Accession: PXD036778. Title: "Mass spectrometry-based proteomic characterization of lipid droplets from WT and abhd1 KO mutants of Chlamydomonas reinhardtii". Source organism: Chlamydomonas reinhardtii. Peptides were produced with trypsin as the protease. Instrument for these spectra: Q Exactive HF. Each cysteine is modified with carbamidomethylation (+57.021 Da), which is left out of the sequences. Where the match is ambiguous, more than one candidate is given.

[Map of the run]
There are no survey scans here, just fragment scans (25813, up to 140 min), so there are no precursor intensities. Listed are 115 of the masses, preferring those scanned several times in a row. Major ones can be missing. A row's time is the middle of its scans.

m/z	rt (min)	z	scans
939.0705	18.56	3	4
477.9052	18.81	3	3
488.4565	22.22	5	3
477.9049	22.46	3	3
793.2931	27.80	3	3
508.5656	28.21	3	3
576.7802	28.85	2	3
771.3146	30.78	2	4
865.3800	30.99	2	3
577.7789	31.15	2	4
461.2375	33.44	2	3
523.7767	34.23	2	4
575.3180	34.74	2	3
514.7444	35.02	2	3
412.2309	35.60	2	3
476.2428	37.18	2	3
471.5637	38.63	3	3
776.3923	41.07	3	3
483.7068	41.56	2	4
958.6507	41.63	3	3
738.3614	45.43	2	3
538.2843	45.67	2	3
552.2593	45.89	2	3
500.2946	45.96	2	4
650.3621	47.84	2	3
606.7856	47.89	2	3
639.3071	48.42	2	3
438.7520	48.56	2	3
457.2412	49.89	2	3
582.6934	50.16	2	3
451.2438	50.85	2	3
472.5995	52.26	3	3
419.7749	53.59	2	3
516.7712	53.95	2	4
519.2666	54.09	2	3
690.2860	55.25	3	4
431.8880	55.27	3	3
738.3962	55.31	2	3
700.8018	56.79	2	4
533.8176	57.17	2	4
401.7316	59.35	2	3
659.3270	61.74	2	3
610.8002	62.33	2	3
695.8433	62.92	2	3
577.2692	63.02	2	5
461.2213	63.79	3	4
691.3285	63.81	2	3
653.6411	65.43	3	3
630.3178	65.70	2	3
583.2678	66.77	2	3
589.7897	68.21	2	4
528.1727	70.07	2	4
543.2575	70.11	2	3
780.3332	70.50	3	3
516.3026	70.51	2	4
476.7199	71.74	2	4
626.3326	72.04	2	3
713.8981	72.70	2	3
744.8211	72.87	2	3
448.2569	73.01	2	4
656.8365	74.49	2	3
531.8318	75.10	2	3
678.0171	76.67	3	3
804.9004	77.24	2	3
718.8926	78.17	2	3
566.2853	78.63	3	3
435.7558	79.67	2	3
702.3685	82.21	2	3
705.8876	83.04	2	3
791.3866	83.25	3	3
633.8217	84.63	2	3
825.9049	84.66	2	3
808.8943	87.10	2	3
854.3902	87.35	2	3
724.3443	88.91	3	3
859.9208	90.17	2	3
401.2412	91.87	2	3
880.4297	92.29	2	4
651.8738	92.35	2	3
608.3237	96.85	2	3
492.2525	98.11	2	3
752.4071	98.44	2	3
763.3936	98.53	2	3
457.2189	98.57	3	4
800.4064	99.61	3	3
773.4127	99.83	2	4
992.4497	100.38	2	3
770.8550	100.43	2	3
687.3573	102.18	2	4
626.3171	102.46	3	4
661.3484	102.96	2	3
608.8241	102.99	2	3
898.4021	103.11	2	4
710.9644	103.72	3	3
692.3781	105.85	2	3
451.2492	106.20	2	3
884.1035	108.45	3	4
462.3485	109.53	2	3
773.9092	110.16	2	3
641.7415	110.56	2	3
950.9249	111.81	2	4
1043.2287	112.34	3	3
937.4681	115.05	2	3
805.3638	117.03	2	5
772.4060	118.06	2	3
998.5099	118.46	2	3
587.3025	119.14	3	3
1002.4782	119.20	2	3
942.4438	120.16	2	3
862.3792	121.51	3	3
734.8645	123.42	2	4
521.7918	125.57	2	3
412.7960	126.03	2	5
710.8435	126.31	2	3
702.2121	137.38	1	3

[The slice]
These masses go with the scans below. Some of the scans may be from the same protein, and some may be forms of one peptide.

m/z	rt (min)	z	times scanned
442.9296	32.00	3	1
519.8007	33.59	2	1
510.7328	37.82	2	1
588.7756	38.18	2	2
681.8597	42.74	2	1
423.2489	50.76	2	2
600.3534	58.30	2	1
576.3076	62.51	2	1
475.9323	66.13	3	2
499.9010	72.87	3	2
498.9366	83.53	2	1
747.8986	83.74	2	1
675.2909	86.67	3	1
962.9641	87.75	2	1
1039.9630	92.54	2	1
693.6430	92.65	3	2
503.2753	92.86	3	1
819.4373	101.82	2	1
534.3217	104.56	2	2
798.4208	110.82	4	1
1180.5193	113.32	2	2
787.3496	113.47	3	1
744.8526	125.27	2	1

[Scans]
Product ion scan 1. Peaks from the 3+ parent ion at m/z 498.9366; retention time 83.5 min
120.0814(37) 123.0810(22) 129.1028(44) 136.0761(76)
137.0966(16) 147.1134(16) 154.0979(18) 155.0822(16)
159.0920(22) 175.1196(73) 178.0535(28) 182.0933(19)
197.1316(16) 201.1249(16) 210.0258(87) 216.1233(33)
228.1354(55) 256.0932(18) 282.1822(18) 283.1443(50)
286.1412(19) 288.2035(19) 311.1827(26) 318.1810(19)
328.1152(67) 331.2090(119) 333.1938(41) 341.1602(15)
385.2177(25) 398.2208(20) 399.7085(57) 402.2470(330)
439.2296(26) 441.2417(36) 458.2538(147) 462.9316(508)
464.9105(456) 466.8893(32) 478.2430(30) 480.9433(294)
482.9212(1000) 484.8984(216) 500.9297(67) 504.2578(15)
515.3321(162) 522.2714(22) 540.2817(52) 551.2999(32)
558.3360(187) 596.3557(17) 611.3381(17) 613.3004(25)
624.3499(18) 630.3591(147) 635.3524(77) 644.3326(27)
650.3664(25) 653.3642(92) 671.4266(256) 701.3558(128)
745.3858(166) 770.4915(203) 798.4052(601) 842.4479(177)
Call: YFKTLPDDLAGVR
Reliability: 99%
From: Glycoside hydrolase (CHLRE_03g171050v5, A0A2K3DX29)
Peak labels: y1 = 175.1196 | y3 = 331.2090 | y4 = 402.2470 | y5 = 515.3321 | y6 = 630.3591 | y7 = 745.3858 | y8 = 842.4479 | b3 = 439.2296 | b4 = 540.2817 | b5 = 653.3642 | y4-NH3 = 385.2177 | b4-H2O = 522.2714 | b5-H2O = 635.3524 | b5-H2O^2 = 318.1810 | a2 = 283.1443 | int. AGV = 228.1354 | int. PDD = 328.1152 | immonium F = 120.0814 | immonium Y = 136.0761

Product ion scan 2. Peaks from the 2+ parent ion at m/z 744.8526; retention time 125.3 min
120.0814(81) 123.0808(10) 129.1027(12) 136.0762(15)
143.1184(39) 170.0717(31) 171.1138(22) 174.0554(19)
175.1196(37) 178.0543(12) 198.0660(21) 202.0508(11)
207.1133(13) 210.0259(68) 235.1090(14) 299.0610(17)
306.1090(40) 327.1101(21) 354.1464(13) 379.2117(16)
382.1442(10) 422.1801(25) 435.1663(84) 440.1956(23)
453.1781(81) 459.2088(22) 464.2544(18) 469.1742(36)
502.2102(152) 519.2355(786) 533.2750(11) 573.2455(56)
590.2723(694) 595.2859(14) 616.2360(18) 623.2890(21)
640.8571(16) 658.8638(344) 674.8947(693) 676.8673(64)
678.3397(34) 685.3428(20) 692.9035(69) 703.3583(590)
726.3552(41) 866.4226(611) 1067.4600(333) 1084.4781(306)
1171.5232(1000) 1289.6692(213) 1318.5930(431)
Call: GIFSW[Dioxidation]YLAPSCR
Reliability: 90%
From: Glycoside hydrolase (CHLRE_03g171050v5, A0A2K3DX29)
Peak labels: y1 = 175.1196 | y3 = 422.1801 | y4 = 519.2355 | y5 = 590.2723 | y6 = 703.3583 | y7 = 866.4226 | y9 = 1171.5232 | y10 = 1318.5930 | b2 = 171.1138 | b5 = 623.2890 | y4-NH3 = 502.2102 | y5-NH3 = 573.2455 | y6-H2O = 685.3428 | y8-NH3 = 1067.4600 | a2 = 143.1184 | a5 = 595.2859 | int. FS-CO = 207.1133 | int. FS = 235.1090 | int. SW[Dioxidation] = 306.1090 | int. W[Dioxidation]Y-CO = 354.1464 | int. W[Dioxidation]Y = 382.1442 | int. FSW[Dioxidation]-H2O = 435.1663 | int. FSW[Dioxidation] = 453.1781 | int. SW[Dioxidation]Y = 469.1742 | immonium F = 120.0814 | immonium Y = 136.0762

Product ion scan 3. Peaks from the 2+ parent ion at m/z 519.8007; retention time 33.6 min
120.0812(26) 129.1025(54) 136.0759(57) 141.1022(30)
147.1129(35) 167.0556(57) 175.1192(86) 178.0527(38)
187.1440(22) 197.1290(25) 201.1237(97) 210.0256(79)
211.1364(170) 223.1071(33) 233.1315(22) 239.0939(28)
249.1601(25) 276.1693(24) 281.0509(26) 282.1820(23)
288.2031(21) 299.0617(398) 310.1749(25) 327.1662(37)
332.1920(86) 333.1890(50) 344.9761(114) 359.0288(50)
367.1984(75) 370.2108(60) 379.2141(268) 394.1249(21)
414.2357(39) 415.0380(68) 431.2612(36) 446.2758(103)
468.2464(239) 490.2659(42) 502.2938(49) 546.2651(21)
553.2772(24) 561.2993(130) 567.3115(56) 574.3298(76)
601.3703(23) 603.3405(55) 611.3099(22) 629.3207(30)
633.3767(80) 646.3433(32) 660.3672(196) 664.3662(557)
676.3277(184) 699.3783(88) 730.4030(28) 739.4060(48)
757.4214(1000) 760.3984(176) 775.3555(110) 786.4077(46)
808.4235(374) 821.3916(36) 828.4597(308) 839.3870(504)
Call: LPAPGTAVGGAK
Reliability: 99%
From: Protein ENHANCED DISEASE RESISTANCE 2 C-terminal domain-containing protein (CHLRE_17g745697v5, A0A2K3CS36)
Peak labels: y1 = 147.1129 | y4 = 332.1920 | y5 = 431.2612 | y6 = 502.2938 | y7 = 603.3405 | y8 = 660.3672 | y9 = 757.4214 | y9^2 = 379.2141 | y10 = 828.4597 | b3 = 282.1820 | y1-H2O = 129.1025 | y2-NH3 = 201.1237 | y5-NH3 = 414.2357 | y9-H2O = 739.4060 | y9-H2O^2 = 370.2108 | int. APGT = 327.1662
Probably co-isolated: EVGSPVTGYK/2 at m/z 518.77, with y2 = 310.1749 | y3 = 367.1984 | y4 = 468.2464 | y5 = 567.3115 | y6 = 664.3662 | y8 = 808.4235

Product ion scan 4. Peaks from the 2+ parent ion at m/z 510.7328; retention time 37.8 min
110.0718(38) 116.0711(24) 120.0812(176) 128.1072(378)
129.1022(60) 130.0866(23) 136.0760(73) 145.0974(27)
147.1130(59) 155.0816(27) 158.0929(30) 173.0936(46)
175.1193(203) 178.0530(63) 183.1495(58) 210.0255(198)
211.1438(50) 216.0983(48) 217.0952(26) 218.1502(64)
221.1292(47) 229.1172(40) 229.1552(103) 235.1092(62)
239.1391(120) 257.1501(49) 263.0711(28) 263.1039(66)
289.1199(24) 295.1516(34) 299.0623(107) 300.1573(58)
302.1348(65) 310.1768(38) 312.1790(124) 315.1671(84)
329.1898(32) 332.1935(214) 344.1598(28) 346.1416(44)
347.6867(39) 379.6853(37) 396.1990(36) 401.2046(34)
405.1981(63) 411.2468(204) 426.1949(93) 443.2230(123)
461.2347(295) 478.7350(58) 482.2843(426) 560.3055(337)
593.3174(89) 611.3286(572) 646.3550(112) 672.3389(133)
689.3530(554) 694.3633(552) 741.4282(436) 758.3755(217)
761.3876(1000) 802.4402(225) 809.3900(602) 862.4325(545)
Call: FDM[Oxidation]EAVHR
Reliability: 99%
From: Glycoside hydrolase (CHLRE_03g171050v5, A0A2K3DX29)
Peak labels: y1 = 175.1193 | y2 = 312.1790 | y3 = 411.2468 | y4 = 482.2843 | y5 = 611.3286 | y6^2 = 379.6853 | b2 = 263.1039 | y1-NH3 = 158.0929 | y2-NH3 = 295.1516 | y5-H2O = 593.3174 | y6-CH4SO = 694.3633 | y6-CH4SO^2 = 347.6867 | y7-CH4SO = 809.3900 | b3-CH4SO = 346.1416 | a2 = 235.1092 | precursor-CH4SO^2 = 478.7350 | int. EAV = 300.1573 | immonium H = 110.0718 | immonium F = 120.0812

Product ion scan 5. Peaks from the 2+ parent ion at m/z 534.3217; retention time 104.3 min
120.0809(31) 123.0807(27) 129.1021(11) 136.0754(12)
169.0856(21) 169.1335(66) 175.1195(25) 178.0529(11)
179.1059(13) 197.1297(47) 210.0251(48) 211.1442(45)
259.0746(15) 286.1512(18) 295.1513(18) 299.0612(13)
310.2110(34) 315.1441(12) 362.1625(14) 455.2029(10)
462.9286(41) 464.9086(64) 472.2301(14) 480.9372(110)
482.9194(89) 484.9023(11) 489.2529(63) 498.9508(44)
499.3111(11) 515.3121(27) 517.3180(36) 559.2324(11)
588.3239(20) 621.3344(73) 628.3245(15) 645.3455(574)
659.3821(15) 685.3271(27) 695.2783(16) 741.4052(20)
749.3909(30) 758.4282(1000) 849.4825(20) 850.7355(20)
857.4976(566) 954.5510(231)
Call: LPVLGVWQR
Reliability: 99%
From: Glycoside hydrolase (CHLRE_03g171050v5, A0A2K3DX29)
Peak labels: y1 = 175.1195 | y3 = 489.2529 | y4 = 588.3239 | y5 = 645.3455 | y6 = 758.4282 | y7 = 857.4976 | y8 = 954.5510 | b2 = 211.1442 | b3 = 310.2110 | y2-NH3 = 286.1512 | y3-NH3 = 472.2301 | y5-NH3 = 628.3245 | y6-NH3 = 741.4052 | int. PV-CO = 169.1335 | int. PV = 197.1297 | int. WQ = 315.1441

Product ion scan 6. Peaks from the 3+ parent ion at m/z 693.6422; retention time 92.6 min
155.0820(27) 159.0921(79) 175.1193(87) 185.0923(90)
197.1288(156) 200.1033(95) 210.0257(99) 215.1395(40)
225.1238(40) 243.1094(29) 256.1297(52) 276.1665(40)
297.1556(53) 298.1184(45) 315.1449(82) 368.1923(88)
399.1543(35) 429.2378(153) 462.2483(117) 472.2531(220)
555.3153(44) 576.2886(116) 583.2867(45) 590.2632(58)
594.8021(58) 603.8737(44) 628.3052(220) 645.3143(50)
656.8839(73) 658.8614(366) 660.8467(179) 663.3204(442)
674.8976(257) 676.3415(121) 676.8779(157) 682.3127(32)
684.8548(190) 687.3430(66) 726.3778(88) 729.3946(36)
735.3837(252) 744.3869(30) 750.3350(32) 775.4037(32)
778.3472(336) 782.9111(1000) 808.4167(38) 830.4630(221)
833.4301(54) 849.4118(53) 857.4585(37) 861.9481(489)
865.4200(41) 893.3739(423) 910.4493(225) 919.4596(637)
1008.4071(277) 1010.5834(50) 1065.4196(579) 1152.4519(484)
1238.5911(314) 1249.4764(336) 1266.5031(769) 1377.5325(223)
Call: GAAISVWQNSGDDDSNWTR
Reliability: 99%
From: Glycoside hydrolase (CHLRE_03g171050v5, A0A2K3DX29)
Peak labels: y1 = 175.1193 | y2 = 276.1665 | y3 = 462.2483 | y4 = 576.2886 | y5 = 663.3204 | y6 = 778.3472 | y7 = 893.3739 | y8 = 1008.4071 | y9 = 1065.4196 | y10 = 1152.4519 | y11 = 1266.5031 | b3 = 200.1033 | y5-H2O = 645.3143 | y11-NH3 = 1249.4764 | y12-NH3 = 1377.5325 | b9-NH3 = 910.4493 | int. QN = 243.1094 | int. WQ = 315.1449 | immonium W = 159.0921

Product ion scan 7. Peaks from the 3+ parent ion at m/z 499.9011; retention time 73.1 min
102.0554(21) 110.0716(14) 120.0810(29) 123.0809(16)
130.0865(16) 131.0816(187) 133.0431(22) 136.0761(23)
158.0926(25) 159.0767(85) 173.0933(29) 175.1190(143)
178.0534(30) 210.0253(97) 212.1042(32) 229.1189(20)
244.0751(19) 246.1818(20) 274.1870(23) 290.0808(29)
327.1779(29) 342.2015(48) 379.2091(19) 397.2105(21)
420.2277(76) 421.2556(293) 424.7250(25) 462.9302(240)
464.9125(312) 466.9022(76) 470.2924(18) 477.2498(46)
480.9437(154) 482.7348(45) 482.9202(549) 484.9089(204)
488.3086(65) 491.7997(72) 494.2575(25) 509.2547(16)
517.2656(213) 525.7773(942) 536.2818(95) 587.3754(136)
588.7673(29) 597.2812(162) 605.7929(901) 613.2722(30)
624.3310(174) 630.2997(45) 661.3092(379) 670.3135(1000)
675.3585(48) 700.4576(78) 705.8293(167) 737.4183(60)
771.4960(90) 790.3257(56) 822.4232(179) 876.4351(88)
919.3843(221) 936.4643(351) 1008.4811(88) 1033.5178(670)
Call: SAECPNFRDFVR
Reliability: 99%
From: EF-hand domain-containing protein (CHLRE_15g641250v5, A8JHJ4)
Peak labels: y1 = 175.1190 | y2 = 274.1870 | y3 = 421.2556 | y4 = 536.2818 | y6^2 = 420.2277 | y7^2 = 477.2498 | y8^2 = 525.7773 | y9^2 = 605.7929 | y10^2 = 670.3135 | y11^2 = 705.8293 | b2 = 159.0767 | y1-NH3 = 158.0926 | y5-NH3 = 675.3585 | y6-NH3 = 822.4232 | y7-NH3 = 936.4643 | y8-NH3 = 1033.5178 | y8-NH3^2 = 517.2656 | y9-NH3^2 = 597.2812 | y10-H2O^2 = 661.3092 | a2 = 131.0816 | int. PN = 212.1042 | int. EC = 290.0808 | int. PNFRD = 630.2997 | immonium E = 102.0554 | immonium F = 120.0810 | immonium C(cam) = 133.0431

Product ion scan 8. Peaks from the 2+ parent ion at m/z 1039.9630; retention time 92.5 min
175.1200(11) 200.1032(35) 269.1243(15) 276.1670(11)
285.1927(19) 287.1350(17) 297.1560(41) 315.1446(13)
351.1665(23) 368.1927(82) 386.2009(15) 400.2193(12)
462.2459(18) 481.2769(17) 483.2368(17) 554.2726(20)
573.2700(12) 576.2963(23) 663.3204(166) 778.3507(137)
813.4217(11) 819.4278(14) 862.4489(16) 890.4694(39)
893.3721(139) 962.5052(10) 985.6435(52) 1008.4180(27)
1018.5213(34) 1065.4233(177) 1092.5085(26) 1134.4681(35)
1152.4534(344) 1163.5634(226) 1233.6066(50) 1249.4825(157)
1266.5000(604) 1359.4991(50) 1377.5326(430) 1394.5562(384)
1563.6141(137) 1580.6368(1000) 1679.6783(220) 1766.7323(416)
The same neutral mass as scan 6, in a different charge state and at about the same time. The peaks in common include scan 6's y2, y3, y5, y6, y7, y9, y10 and y11.
Call: GAAISVWQNSGDDDSNWTR
Reliability: 99%
From: Glycoside hydrolase (CHLRE_03g171050v5, A0A2K3DX29)
Peak labels: y1 = 175.1200 | y2 = 276.1670 | y3 = 462.2459 | y5 = 663.3204 | y6 = 778.3507 | y7 = 893.3721 | y9 = 1065.4233 | y10 = 1152.4534 | y11 = 1266.5000 | y12 = 1394.5562 | y13 = 1580.6368 | y15 = 1766.7323 | b3 = 200.1032 | b5 = 400.2193 | b8 = 813.4217 | y11-NH3 = 1249.4825 | y12-NH3 = 1377.5326 | y13-NH3 = 1563.6141 | b6-H2O = 481.2769 | int. WQ = 315.1446

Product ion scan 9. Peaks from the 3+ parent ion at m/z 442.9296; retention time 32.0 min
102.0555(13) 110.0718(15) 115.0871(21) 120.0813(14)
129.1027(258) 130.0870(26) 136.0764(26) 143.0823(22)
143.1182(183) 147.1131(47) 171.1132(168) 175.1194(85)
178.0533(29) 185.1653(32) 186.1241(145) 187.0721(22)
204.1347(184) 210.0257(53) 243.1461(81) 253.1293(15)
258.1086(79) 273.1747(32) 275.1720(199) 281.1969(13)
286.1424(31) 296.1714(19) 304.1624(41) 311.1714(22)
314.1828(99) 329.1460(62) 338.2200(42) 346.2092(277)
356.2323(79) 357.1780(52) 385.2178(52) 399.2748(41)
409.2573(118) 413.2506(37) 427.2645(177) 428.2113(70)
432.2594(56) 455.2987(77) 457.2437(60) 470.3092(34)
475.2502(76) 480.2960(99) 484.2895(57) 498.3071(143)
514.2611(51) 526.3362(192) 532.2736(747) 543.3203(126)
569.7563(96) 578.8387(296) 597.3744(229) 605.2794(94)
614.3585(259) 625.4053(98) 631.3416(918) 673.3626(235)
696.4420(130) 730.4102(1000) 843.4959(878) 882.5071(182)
Call: VAAGGKLVVGEAAGK
Reliability: 99%
From: Glycoside hydrolase (CHLRE_03g171050v5, A0A2K3DX29)
Peak labels: y1 = 147.1131 | y2 = 204.1347 | y3 = 275.1720 | y4 = 346.2092 | y5 = 475.2502 | y6 = 532.2736 | y7 = 631.3416 | y8 = 730.4102 | y9 = 843.4959 | y12^2 = 543.3203 | y13^2 = 578.8387 | y14^2 = 614.3585 | b2 = 171.1132 | b6 = 484.2895 | b7 = 597.3744 | b8 = 696.4420 | y1-H2O = 129.1027 | y1-NH3 = 130.0870 | y2-H2O = 186.1241 | y5-H2O = 457.2437 | y6-H2O = 514.2611 | y9-H2O^2 = 413.2506 | a2 = 143.1182 | int. AA-CO = 115.0871 | int. AA = 143.0823 | int. GE = 187.0721 | int. GGK = 243.1461 | int. GEA = 258.1086 | int. VGE = 286.1424 | int. AGGK = 314.1828 | int. GEAA = 329.1460 | int. GGKL = 356.2323 | int. VGEA = 357.1780 | immonium E = 102.0555

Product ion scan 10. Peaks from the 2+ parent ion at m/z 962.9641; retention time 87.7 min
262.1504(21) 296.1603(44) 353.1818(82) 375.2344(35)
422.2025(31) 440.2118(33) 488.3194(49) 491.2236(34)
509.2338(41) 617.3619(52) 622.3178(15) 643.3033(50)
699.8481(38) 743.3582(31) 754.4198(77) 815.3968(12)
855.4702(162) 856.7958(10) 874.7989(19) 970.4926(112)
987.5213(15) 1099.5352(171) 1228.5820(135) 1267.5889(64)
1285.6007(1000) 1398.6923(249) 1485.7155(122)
Call: [Gln->pyro-Glu]-QLAGSSLGEEDTHEIISR
Reliability: 99%
From: EF-hand domain-containing protein (CHLRE_15g641250v5, A8JHJ4)
Peak labels: y2 = 262.1504 | y3 = 375.2344 | y4 = 488.3194 | y5 = 617.3619 | y6 = 754.4198 | y7 = 855.4702 | y8 = 970.4926 | y9 = 1099.5352 | y10 = 1228.5820 | y11 = 1285.6007 | y11^2 = 643.3033 | y12 = 1398.6923 | y12^2 = 699.8481 | y13 = 1485.7155 | y13^2 = 743.3582 | y15^2 = 815.3968 | b3 = 296.1603 | b4 = 353.1818 | b5 = 440.2118 | y11-H2O = 1267.5889 | b5-H2O = 422.2025 | b6-H2O = 509.2338 | b7-H2O = 622.3178

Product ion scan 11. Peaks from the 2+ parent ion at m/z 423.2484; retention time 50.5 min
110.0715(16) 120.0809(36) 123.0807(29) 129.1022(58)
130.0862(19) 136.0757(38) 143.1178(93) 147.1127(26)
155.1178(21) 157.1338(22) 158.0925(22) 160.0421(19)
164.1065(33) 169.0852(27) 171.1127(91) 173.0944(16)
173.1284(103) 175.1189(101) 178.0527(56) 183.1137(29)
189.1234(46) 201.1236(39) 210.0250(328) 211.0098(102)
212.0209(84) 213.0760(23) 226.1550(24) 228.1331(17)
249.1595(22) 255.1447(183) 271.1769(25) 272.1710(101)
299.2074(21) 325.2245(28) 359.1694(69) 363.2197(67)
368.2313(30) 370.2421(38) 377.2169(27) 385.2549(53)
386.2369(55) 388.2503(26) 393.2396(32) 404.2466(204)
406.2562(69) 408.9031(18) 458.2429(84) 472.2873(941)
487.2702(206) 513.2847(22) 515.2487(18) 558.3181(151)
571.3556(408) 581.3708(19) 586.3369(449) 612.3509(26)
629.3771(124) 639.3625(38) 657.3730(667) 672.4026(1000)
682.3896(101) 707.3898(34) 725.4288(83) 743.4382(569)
Call: KAVGMVAIG
Reliability: 98%
From: Glycoside hydrolase (CHLRE_03g171050v5, A0A2K3DX29)
Peak labels: y2 = 189.1234 | b3 = 299.2074 | b5 = 487.2702 | b6 = 586.3369 | b7 = 657.3730 | y2-H2O = 171.1127 | b2-NH3 = 183.1137 | b7-H2O = 639.3625 | b8-NH3^2 = 377.2169 | a7 = 629.3771

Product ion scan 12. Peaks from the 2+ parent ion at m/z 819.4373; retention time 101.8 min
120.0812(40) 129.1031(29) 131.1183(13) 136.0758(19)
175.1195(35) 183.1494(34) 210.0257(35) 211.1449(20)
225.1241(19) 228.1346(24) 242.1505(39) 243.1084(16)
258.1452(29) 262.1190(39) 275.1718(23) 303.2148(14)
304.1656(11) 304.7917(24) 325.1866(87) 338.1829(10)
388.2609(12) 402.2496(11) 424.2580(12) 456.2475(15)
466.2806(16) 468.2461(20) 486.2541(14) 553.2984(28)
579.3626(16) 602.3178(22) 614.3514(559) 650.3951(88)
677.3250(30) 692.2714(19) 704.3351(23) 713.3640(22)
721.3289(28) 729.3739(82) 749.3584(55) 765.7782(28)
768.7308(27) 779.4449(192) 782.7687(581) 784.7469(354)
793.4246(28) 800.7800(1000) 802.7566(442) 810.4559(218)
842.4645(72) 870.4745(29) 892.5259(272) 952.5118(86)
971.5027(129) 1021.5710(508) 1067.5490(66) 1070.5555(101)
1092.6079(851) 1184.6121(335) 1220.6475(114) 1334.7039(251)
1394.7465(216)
Call: GVFNQAEIEALYKR
Reliability: 99%
From: EF-hand domain-containing protein (CHLRE_15g641250v5, A8JHJ4)
Peak labels: y1 = 175.1195 | y2 = 303.2148 | y3 = 466.2806 | y4 = 579.3626 | y5 = 650.3951 | y6 = 779.4449 | y7 = 892.5259 | y8 = 1021.5710 | y9 = 1092.6079 | y11 = 1334.7039 | b3 = 304.1656 | y10-NH3^2 = 602.3178 | a2 = 129.1031 | immonium F = 120.0812 | immonium Y = 136.0758

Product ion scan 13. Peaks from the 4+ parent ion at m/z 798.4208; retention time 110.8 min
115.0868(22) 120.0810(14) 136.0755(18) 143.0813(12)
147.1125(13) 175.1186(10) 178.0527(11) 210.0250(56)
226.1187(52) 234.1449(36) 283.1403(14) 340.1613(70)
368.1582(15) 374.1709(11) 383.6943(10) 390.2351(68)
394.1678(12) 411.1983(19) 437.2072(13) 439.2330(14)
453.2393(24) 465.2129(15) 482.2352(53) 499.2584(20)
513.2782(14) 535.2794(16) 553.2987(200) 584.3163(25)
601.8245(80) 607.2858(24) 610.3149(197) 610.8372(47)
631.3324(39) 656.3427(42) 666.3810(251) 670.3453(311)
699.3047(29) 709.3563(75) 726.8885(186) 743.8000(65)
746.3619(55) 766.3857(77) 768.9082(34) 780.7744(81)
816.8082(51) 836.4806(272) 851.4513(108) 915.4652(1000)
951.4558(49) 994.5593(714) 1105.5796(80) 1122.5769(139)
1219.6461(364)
Call: AAPGGQAAQVGLVSHHITFEPQGTGILYGVSK
Reliability: 90%
From: Glycoside hydrolase (CHLRE_03g171050v5, A0A2K3DX29)
Peak labels: y1 = 147.1125 | y2 = 234.1449 | y4 = 390.2351 | y5 = 553.2987 | y6 = 666.3810 | y8 = 836.4806 | y10 = 994.5593 | b2 = 143.0813 | b6 = 482.2352 | y5-H2O = 535.2794 | y11-NH3 = 1105.5796 | y12-NH3^2 = 601.8245 | y17-NH3^2 = 915.4652 | b6-NH3 = 465.2129 | b8-NH3 = 607.2858 | a2 = 115.0868 | int. PQ = 226.1187 | int. PQG = 283.1403 | int. PGGQ = 340.1613 | int. FEP = 374.1709 | int. PGGQA = 411.1983 | immonium F = 120.0810 | immonium Y = 136.0755

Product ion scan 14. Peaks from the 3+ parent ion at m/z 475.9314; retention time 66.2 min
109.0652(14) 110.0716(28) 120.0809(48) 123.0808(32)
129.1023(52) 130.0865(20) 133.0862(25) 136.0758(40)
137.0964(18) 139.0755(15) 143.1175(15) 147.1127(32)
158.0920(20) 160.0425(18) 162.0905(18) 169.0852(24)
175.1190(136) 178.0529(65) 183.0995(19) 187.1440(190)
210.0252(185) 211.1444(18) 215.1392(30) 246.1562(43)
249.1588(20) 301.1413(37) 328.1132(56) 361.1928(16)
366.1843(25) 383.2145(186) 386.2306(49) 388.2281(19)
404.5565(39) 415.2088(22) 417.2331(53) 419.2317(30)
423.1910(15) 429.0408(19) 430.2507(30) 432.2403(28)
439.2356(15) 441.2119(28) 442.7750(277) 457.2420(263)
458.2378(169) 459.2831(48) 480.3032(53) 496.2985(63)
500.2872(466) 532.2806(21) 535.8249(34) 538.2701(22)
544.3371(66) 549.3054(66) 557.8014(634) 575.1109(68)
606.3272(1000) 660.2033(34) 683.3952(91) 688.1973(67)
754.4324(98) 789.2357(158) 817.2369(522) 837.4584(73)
Call: TLPDDLAGVRAAAR
Reliability: 99%
From: Glycoside hydrolase (CHLRE_03g171050v5, A0A2K3DX29)
Peak labels: y1 = 175.1190 | y2 = 246.1562 | y4 = 388.2281 | y5 = 544.3371 | y8^2 = 386.2306 | y9^2 = 442.7750 | y10^2 = 500.2872 | y11^2 = 557.8014 | y12^2 = 606.3272 | y12^3 = 404.5565 | b2 = 215.1392 | y1-NH3 = 158.0920 | y7-NH3 = 683.3952 | y8-NH3 = 754.4324 | a2 = 187.1440 | int. LP = 211.1444 | int. PDD = 328.1132

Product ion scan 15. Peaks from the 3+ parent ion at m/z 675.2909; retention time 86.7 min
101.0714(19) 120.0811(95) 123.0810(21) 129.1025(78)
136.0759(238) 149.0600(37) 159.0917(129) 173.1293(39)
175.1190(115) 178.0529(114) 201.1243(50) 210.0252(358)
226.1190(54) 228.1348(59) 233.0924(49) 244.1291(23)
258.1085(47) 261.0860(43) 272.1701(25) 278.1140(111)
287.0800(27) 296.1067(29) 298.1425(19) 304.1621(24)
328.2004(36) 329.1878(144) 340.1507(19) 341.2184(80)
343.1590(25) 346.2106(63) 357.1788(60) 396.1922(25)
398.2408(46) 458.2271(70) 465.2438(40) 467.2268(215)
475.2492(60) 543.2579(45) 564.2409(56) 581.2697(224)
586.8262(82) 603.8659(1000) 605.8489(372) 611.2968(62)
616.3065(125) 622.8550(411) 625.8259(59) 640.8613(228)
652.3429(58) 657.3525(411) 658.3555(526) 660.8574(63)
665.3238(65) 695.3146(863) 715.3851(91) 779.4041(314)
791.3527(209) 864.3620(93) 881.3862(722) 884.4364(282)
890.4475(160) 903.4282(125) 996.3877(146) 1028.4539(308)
Call: YNIDKCSDFWNNYER
Reliability: 99%
From: Glycoside hydrolase (CHLRE_03g171050v5, A0A2K3DX29)
Peak labels: y1 = 175.1190 | y2 = 304.1621 | y3 = 467.2268 | y4 = 581.2697 | y5 = 695.3146 | y7 = 1028.4539 | b2 = 278.1140 | b7 = 881.3862 | y4-NH3 = 564.2409 | b2-NH3 = 261.0860 | b5-H2O = 616.3065 | b7-NH3 = 864.3620 | immonium F = 120.0811 | immonium Y = 136.0759 | immonium W = 159.0917

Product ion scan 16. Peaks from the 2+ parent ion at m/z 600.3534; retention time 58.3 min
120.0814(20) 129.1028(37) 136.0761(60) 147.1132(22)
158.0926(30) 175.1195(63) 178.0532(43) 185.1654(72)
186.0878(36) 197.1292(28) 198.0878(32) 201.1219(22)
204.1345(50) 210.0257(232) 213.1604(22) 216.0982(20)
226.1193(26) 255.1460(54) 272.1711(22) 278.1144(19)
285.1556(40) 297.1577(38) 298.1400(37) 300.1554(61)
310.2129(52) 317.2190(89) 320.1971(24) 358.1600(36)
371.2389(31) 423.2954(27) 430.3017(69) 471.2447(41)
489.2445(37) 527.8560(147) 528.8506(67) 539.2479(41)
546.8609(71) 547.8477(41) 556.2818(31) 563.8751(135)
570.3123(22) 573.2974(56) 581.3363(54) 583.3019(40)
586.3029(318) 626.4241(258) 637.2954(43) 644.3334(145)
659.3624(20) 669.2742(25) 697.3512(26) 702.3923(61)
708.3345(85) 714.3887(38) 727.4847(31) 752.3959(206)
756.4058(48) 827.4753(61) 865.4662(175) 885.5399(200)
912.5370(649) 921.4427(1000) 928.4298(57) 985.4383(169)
Call: QSVGTTPVILGK
Reliability: 99%
From: Protein ENHANCED DISEASE RESISTANCE 2 C-terminal domain-containing protein (CHLRE_17g745697v5, A0A2K3CS36)
Peak labels: y1 = 147.1132 | y2 = 204.1345 | y3 = 317.2190 | y4 = 430.3017 | y6 = 626.4241 | y9 = 885.5399 | b2 = 216.0982 | y1-H2O = 129.1028 | b2-H2O = 198.0878 | b3-H2O = 297.1577 | b3-NH3 = 298.1400 | b8-H2O = 752.3959 | int. TTP = 300.1554 | int. PVI = 310.2129 | int. PVIL = 423.2954

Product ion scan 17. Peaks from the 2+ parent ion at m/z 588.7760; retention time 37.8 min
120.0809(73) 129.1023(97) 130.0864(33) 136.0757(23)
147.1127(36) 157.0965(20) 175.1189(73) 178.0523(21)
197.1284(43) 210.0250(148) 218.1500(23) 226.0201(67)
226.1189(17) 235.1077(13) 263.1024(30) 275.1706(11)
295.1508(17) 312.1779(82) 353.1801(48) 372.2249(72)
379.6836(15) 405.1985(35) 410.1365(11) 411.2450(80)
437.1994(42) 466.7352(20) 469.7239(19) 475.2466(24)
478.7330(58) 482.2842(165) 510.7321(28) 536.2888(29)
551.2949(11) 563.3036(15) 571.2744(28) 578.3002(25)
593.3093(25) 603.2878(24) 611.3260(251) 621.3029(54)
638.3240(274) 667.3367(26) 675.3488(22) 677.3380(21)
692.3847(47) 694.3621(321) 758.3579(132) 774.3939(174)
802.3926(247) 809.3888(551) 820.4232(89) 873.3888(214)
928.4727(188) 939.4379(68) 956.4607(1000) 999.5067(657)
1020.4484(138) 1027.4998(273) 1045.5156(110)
Compared with scan 4, the neutral mass is about 156.09 Da heavier. Recurring here: scan 4's y1, y2, y3, y4, y5 and y6^2.
Call: GVFDM[Oxidation]EAVHR
Reliability: 99%
From: Glycoside hydrolase (CHLRE_03g171050v5, A0A2K3DX29)
Peak labels: y1 = 175.1189 | y2 = 312.1779 | y3 = 411.2450 | y4 = 482.2842 | y5 = 611.3260 | y6 = 758.3579 | y6^2 = 379.6836 | y7 = 873.3888 | y7^2 = 437.1994 | y8 = 1020.4484 | y8^2 = 510.7321 | b2 = 157.0965 | y2-NH3 = 295.1508 | y5-H2O = 593.3093 | y6-CH4SO = 694.3621 | y7-CH4SO = 809.3888 | y7-CH4SO^2 = 405.1985 | y8-CH4SO = 956.4607 | y8-CH4SO^2 = 478.7330 | a2 = 129.1023 | int. FDM[Oxidation] = 410.1365 | immonium F = 120.0809

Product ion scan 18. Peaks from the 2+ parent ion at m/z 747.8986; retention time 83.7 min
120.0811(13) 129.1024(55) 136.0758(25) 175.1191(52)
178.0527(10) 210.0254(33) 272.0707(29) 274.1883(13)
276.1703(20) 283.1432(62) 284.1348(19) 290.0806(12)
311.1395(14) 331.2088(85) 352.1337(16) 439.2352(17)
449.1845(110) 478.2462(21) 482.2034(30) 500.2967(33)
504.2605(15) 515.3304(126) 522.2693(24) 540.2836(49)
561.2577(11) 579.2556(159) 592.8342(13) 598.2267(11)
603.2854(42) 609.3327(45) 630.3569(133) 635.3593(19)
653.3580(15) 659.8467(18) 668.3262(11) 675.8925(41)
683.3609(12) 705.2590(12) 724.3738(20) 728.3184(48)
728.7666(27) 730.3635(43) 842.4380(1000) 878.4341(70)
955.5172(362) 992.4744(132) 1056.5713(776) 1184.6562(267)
Same neutral mass as scan 1, in a different charge state and at about the same time. Shared peaks include that scan's b3, b4, b5, y1, y3, y5, y6 and y8.
Call: YFKTLPDDLAGVR
Reliability: 99%
From: Glycoside hydrolase (CHLRE_03g171050v5, A0A2K3DX29)
Peak labels: y1 = 175.1191 | y2 = 274.1883 | y3 = 331.2088 | y5 = 515.3304 | y6 = 630.3569 | y8 = 842.4380 | y9 = 955.5172 | y10 = 1056.5713 | y11 = 1184.6562 | y11^2 = 592.8342 | b2 = 311.1395 | b3 = 439.2352 | b4 = 540.2836 | b5 = 653.3580 | b4-H2O = 522.2693 | b5-H2O = 635.3593 | a2 = 283.1432 | int. FK = 276.1703 | immonium F = 120.0811 | immonium Y = 136.0758

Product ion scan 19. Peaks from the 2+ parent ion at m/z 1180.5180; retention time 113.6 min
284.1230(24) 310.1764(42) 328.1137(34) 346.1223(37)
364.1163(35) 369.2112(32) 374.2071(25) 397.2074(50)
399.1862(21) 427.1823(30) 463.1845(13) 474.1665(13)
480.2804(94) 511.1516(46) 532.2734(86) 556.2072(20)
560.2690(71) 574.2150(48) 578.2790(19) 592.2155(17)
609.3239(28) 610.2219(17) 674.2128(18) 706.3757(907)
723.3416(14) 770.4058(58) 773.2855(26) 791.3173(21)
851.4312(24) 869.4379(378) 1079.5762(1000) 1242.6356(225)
Call: ESEVM[Oxidation]TDM[Oxidation]YYPIYPEGLYK
Reliability: 90%
From: Glycoside hydrolase (CHLRE_03g171050v5, A0A2K3DX29)
Peak labels: y2 = 310.1764 | y4 = 480.2804 | y5 = 609.3239 | y6 = 706.3757 | y7 = 869.4379 | y9 = 1079.5762 | y10 = 1242.6356 | b3 = 346.1223 | y7-H2O = 851.4312 | b3-H2O = 328.1137 | b4-H2O = 427.1823 | b5-H2O = 574.2150 | int. PEG = 284.1230 | int. M[Oxidation]TD = 364.1163 | int. YPI = 374.2071 | int. PEGL = 397.2074 | int. SEVM[Oxidation] = 463.1845 | int. M[Oxidation]YY = 474.1665 | int. M[Oxidation]TDM[Oxidation] = 511.1516 | int. PEGLY = 560.2690

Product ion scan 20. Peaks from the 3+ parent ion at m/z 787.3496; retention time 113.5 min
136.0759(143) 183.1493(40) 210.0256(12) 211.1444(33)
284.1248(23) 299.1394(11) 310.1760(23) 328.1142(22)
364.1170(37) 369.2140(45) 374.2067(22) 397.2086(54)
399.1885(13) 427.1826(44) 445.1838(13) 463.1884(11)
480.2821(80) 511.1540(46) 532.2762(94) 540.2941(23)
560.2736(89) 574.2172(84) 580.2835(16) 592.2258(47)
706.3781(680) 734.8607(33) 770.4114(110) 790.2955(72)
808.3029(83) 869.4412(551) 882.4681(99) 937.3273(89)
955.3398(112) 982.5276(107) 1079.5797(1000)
The same neutral mass as scan 19, in a different charge state and at about the same time. The peaks in common include scan 19's y2, y4, y6, y7 and y9.
Call: ESEVM[Oxidation]TDM[Oxidation]YYPIYPEGLYK
Reliability: 99%
From: Glycoside hydrolase (CHLRE_03g171050v5, A0A2K3DX29)
Peak labels: y2 = 310.1760 | y4 = 480.2821 | y6 = 706.3781 | y7 = 869.4412 | y8 = 982.5276 | y9 = 1079.5797 | y9^2 = 540.2941 | b5 = 592.2258 | b7 = 808.3029 | b8 = 955.3398 | b3-H2O = 328.1142 | b4-H2O = 427.1826 | b5-H2O = 574.2172 | b7-H2O = 790.2955 | b8-H2O = 937.3273 | int. PI-CO = 183.1493 | int. PI = 211.1444 | int. PEG = 284.1248 | int. M[Oxidation]TD = 364.1170 | int. YPI = 374.2067 | int. PEGL = 397.2086 | int. SEVM[Oxidation] = 463.1884 | int. M[Oxidation]TDM[Oxidation] = 511.1540 | int. PEGLY = 560.2736 | immonium Y = 136.0759

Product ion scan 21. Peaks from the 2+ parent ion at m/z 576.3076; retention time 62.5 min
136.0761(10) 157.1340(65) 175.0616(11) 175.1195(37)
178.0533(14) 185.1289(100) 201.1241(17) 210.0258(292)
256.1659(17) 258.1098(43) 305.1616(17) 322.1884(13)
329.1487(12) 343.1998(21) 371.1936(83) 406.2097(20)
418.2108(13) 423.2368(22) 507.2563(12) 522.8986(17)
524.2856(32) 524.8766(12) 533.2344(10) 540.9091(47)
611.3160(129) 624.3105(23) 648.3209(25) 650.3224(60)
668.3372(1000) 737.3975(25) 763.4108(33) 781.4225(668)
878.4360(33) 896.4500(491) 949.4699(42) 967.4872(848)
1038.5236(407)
Call: LAADIGSTTFR
Reliability: 99%
From: Glycoside hydrolase (CHLRE_03g171050v5, A0A2K3DX29)
Peak labels: y1 = 175.1195 | y2 = 322.1884 | y3 = 423.2368 | y4 = 524.2856 | y5 = 611.3160 | y6 = 668.3372 | y7 = 781.4225 | y8 = 896.4500 | y9 = 967.4872 | y10 = 1038.5236 | b2 = 185.1289 | b3 = 256.1659 | b4 = 371.1936 | y2-NH3 = 305.1616 | y3-NH3 = 406.2097 | y4-NH3 = 507.2563 | y6-H2O = 650.3224 | y7-H2O = 763.4108 | y8-H2O = 878.4360 | y9-H2O = 949.4699 | a2 = 157.1340 | a4 = 343.1998 | int. AAD = 258.1098

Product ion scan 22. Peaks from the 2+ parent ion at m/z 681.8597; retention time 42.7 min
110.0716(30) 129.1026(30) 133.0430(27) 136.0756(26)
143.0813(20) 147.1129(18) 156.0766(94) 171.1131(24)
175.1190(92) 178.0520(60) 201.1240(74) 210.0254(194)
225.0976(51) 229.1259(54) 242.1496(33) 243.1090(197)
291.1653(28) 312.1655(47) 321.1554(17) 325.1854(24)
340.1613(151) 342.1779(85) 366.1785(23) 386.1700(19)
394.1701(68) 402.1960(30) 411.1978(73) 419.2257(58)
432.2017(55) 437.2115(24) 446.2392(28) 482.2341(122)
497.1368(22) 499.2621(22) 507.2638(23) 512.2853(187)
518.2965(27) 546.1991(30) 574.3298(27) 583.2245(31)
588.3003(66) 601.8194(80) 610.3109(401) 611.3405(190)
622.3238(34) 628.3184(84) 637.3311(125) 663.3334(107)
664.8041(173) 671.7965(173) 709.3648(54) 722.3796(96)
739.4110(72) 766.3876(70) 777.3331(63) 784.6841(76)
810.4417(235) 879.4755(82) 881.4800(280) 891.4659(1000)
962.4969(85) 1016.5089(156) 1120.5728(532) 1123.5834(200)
Call: AAPGGQAAQVGLVSH
Reliability: 99%
From: Glycoside hydrolase (CHLRE_03g171050v5, A0A2K3DX29)
Peak labels: y1 = 156.0766 | y2 = 243.1090 | y3 = 342.1779 | y5 = 512.2853 | y6 = 611.3405 | y7 = 739.4110 | y8 = 810.4417 | y9 = 881.4800 | y12 = 1123.5834 | b2 = 143.0813 | b6 = 482.2341 | y2-H2O = 225.0976 | y7-NH3 = 722.3796 | y13-H2O^2 = 601.8194 | y14-H2O^2 = 637.3311 | int. PGGQ = 340.1613 | int. PGGQA = 411.1978 | immonium H = 110.0716

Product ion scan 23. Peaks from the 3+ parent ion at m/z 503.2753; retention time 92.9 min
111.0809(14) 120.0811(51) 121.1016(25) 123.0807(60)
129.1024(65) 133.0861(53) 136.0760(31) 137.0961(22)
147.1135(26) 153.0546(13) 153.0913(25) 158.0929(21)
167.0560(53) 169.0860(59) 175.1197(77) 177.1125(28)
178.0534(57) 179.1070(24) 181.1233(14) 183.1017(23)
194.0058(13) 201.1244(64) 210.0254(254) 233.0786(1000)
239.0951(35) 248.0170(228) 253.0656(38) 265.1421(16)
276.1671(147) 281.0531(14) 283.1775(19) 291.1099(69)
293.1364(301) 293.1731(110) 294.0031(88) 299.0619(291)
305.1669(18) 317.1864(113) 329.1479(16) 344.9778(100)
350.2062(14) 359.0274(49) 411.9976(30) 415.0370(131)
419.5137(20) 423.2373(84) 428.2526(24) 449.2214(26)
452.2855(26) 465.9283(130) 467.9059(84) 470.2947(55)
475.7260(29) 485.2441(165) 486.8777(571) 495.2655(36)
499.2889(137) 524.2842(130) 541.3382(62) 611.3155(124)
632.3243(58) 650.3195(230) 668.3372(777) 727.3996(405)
Against scan 21, this peptide measures about 356.20 Da heavier. Shared peaks include scan 21's y1, y3, y4, y5 and y6. Moved by the same mass: scan 21's b2 to 541.3382 (b5 here), b4 to 727.3996 (b7 here).
Call: DIKLAADIGSTTFR
Reliability: 99%
From: Glycoside hydrolase (CHLRE_03g171050v5, A0A2K3DX29)
Peak labels: y1 = 175.1197 | y3 = 423.2373 | y4 = 524.2842 | y5 = 611.3155 | y6 = 668.3372 | b3^2 = 179.1070 | b4 = 470.2947 | b5 = 541.3382 | b7 = 727.3996 | y1-NH3 = 158.0929 | y6-H2O = 650.3195 | y9-NH3^2 = 475.7260 | b4-H2O = 452.2855 | a2 = 201.1244 | immonium F = 120.0811

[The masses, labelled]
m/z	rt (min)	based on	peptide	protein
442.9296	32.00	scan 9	VAAGGKLVVGEAAGK	Glycoside hydrolase (A0A2K3DX29)
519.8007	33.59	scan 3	LPAPGTAVGGAK	Protein ENHANCED DISEASE RESISTANCE 2 C-terminal domain-containing protein (A0A2K3CS36)
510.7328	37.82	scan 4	FDM[Oxidation]EAVHR	Glycoside hydrolase (A0A2K3DX29)
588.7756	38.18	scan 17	GVFDM[Oxidation]EAVHR	Glycoside hydrolase (A0A2K3DX29)
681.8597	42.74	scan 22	AAPGGQAAQVGLVSH	Glycoside hydrolase (A0A2K3DX29)
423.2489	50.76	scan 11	KAVGMVAIG	Glycoside hydrolase (A0A2K3DX29)
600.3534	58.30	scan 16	QSVGTTPVILGK	Protein ENHANCED DISEASE RESISTANCE 2 C-terminal domain-containing protein (A0A2K3CS36)
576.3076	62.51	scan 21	LAADIGSTTFR	Glycoside hydrolase (A0A2K3DX29)
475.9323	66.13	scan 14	TLPDDLAGVRAAAR	Glycoside hydrolase (A0A2K3DX29)
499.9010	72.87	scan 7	SAECPNFRDFVR	EF-hand domain-containing protein (A8JHJ4)
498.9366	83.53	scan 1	YFKTLPDDLAGVR	Glycoside hydrolase (A0A2K3DX29)
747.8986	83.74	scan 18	YFKTLPDDLAGVR	Glycoside hydrolase (A0A2K3DX29)
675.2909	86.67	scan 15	YNIDKCSDFWNNYER	Glycoside hydrolase (A0A2K3DX29)
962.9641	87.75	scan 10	[Gln->pyro-Glu]-QLAGSSLGEEDTHEIISR	EF-hand domain-containing protein (A8JHJ4)
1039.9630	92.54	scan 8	GAAISVWQNSGDDDSNWTR	Glycoside hydrolase (A0A2K3DX29)
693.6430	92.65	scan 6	GAAISVWQNSGDDDSNWTR	Glycoside hydrolase (A0A2K3DX29)
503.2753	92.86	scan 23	DIKLAADIGSTTFR	Glycoside hydrolase (A0A2K3DX29)
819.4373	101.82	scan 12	GVFNQAEIEALYKR	EF-hand domain-containing protein (A8JHJ4)
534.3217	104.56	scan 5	LPVLGVWQR	Glycoside hydrolase (A0A2K3DX29)
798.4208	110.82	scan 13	AAPGGQAAQVGLVSHHITFEPQGTGILYGVSK	Glycoside hydrolase (A0A2K3DX29)
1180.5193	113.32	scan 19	ESEVM[Oxidation]TDM[Oxidation]YYPIYPEGLYK	Glycoside hydrolase (A0A2K3DX29)
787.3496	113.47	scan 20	ESEVM[Oxidation]TDM[Oxidation]YYPIYPEGLYK	Glycoside hydrolase (A0A2K3DX29)
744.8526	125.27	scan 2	GIFSW[Dioxidation]YLAPSCR	Glycoside hydrolase (A0A2K3DX29)

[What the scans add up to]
- Scans 1, 2, 4, 5, 6, 8, 9, 11, 13, 14, 15, 17, 18, 19, 20, 21, 22 and 23: 15 peptides of Glycoside hydrolase (CHLRE_03g171050v5, A0A2K3DX29). These scans cover residues 26-44, 64-92, 105-114, 225-256, 284-292, 313-343, 438-454, 478-492 and 500-508 of its 508 residues.
- Scans 3 and 16: 2 peptides of Protein ENHANCED DISEASE RESISTANCE 2 C-terminal domain-containing protein (CHLRE_17g745697v5, A0A2K3CS36). These scans cover residues 705-716 and 820-831 of its 925 residues.
- Scans 7, 10 and 12: 3 peptides of EF-hand domain-containing protein (CHLRE_15g641250v5, A8JHJ4). These scans cover residues 23-36, 71-82 and 123-140 of its 181 residues.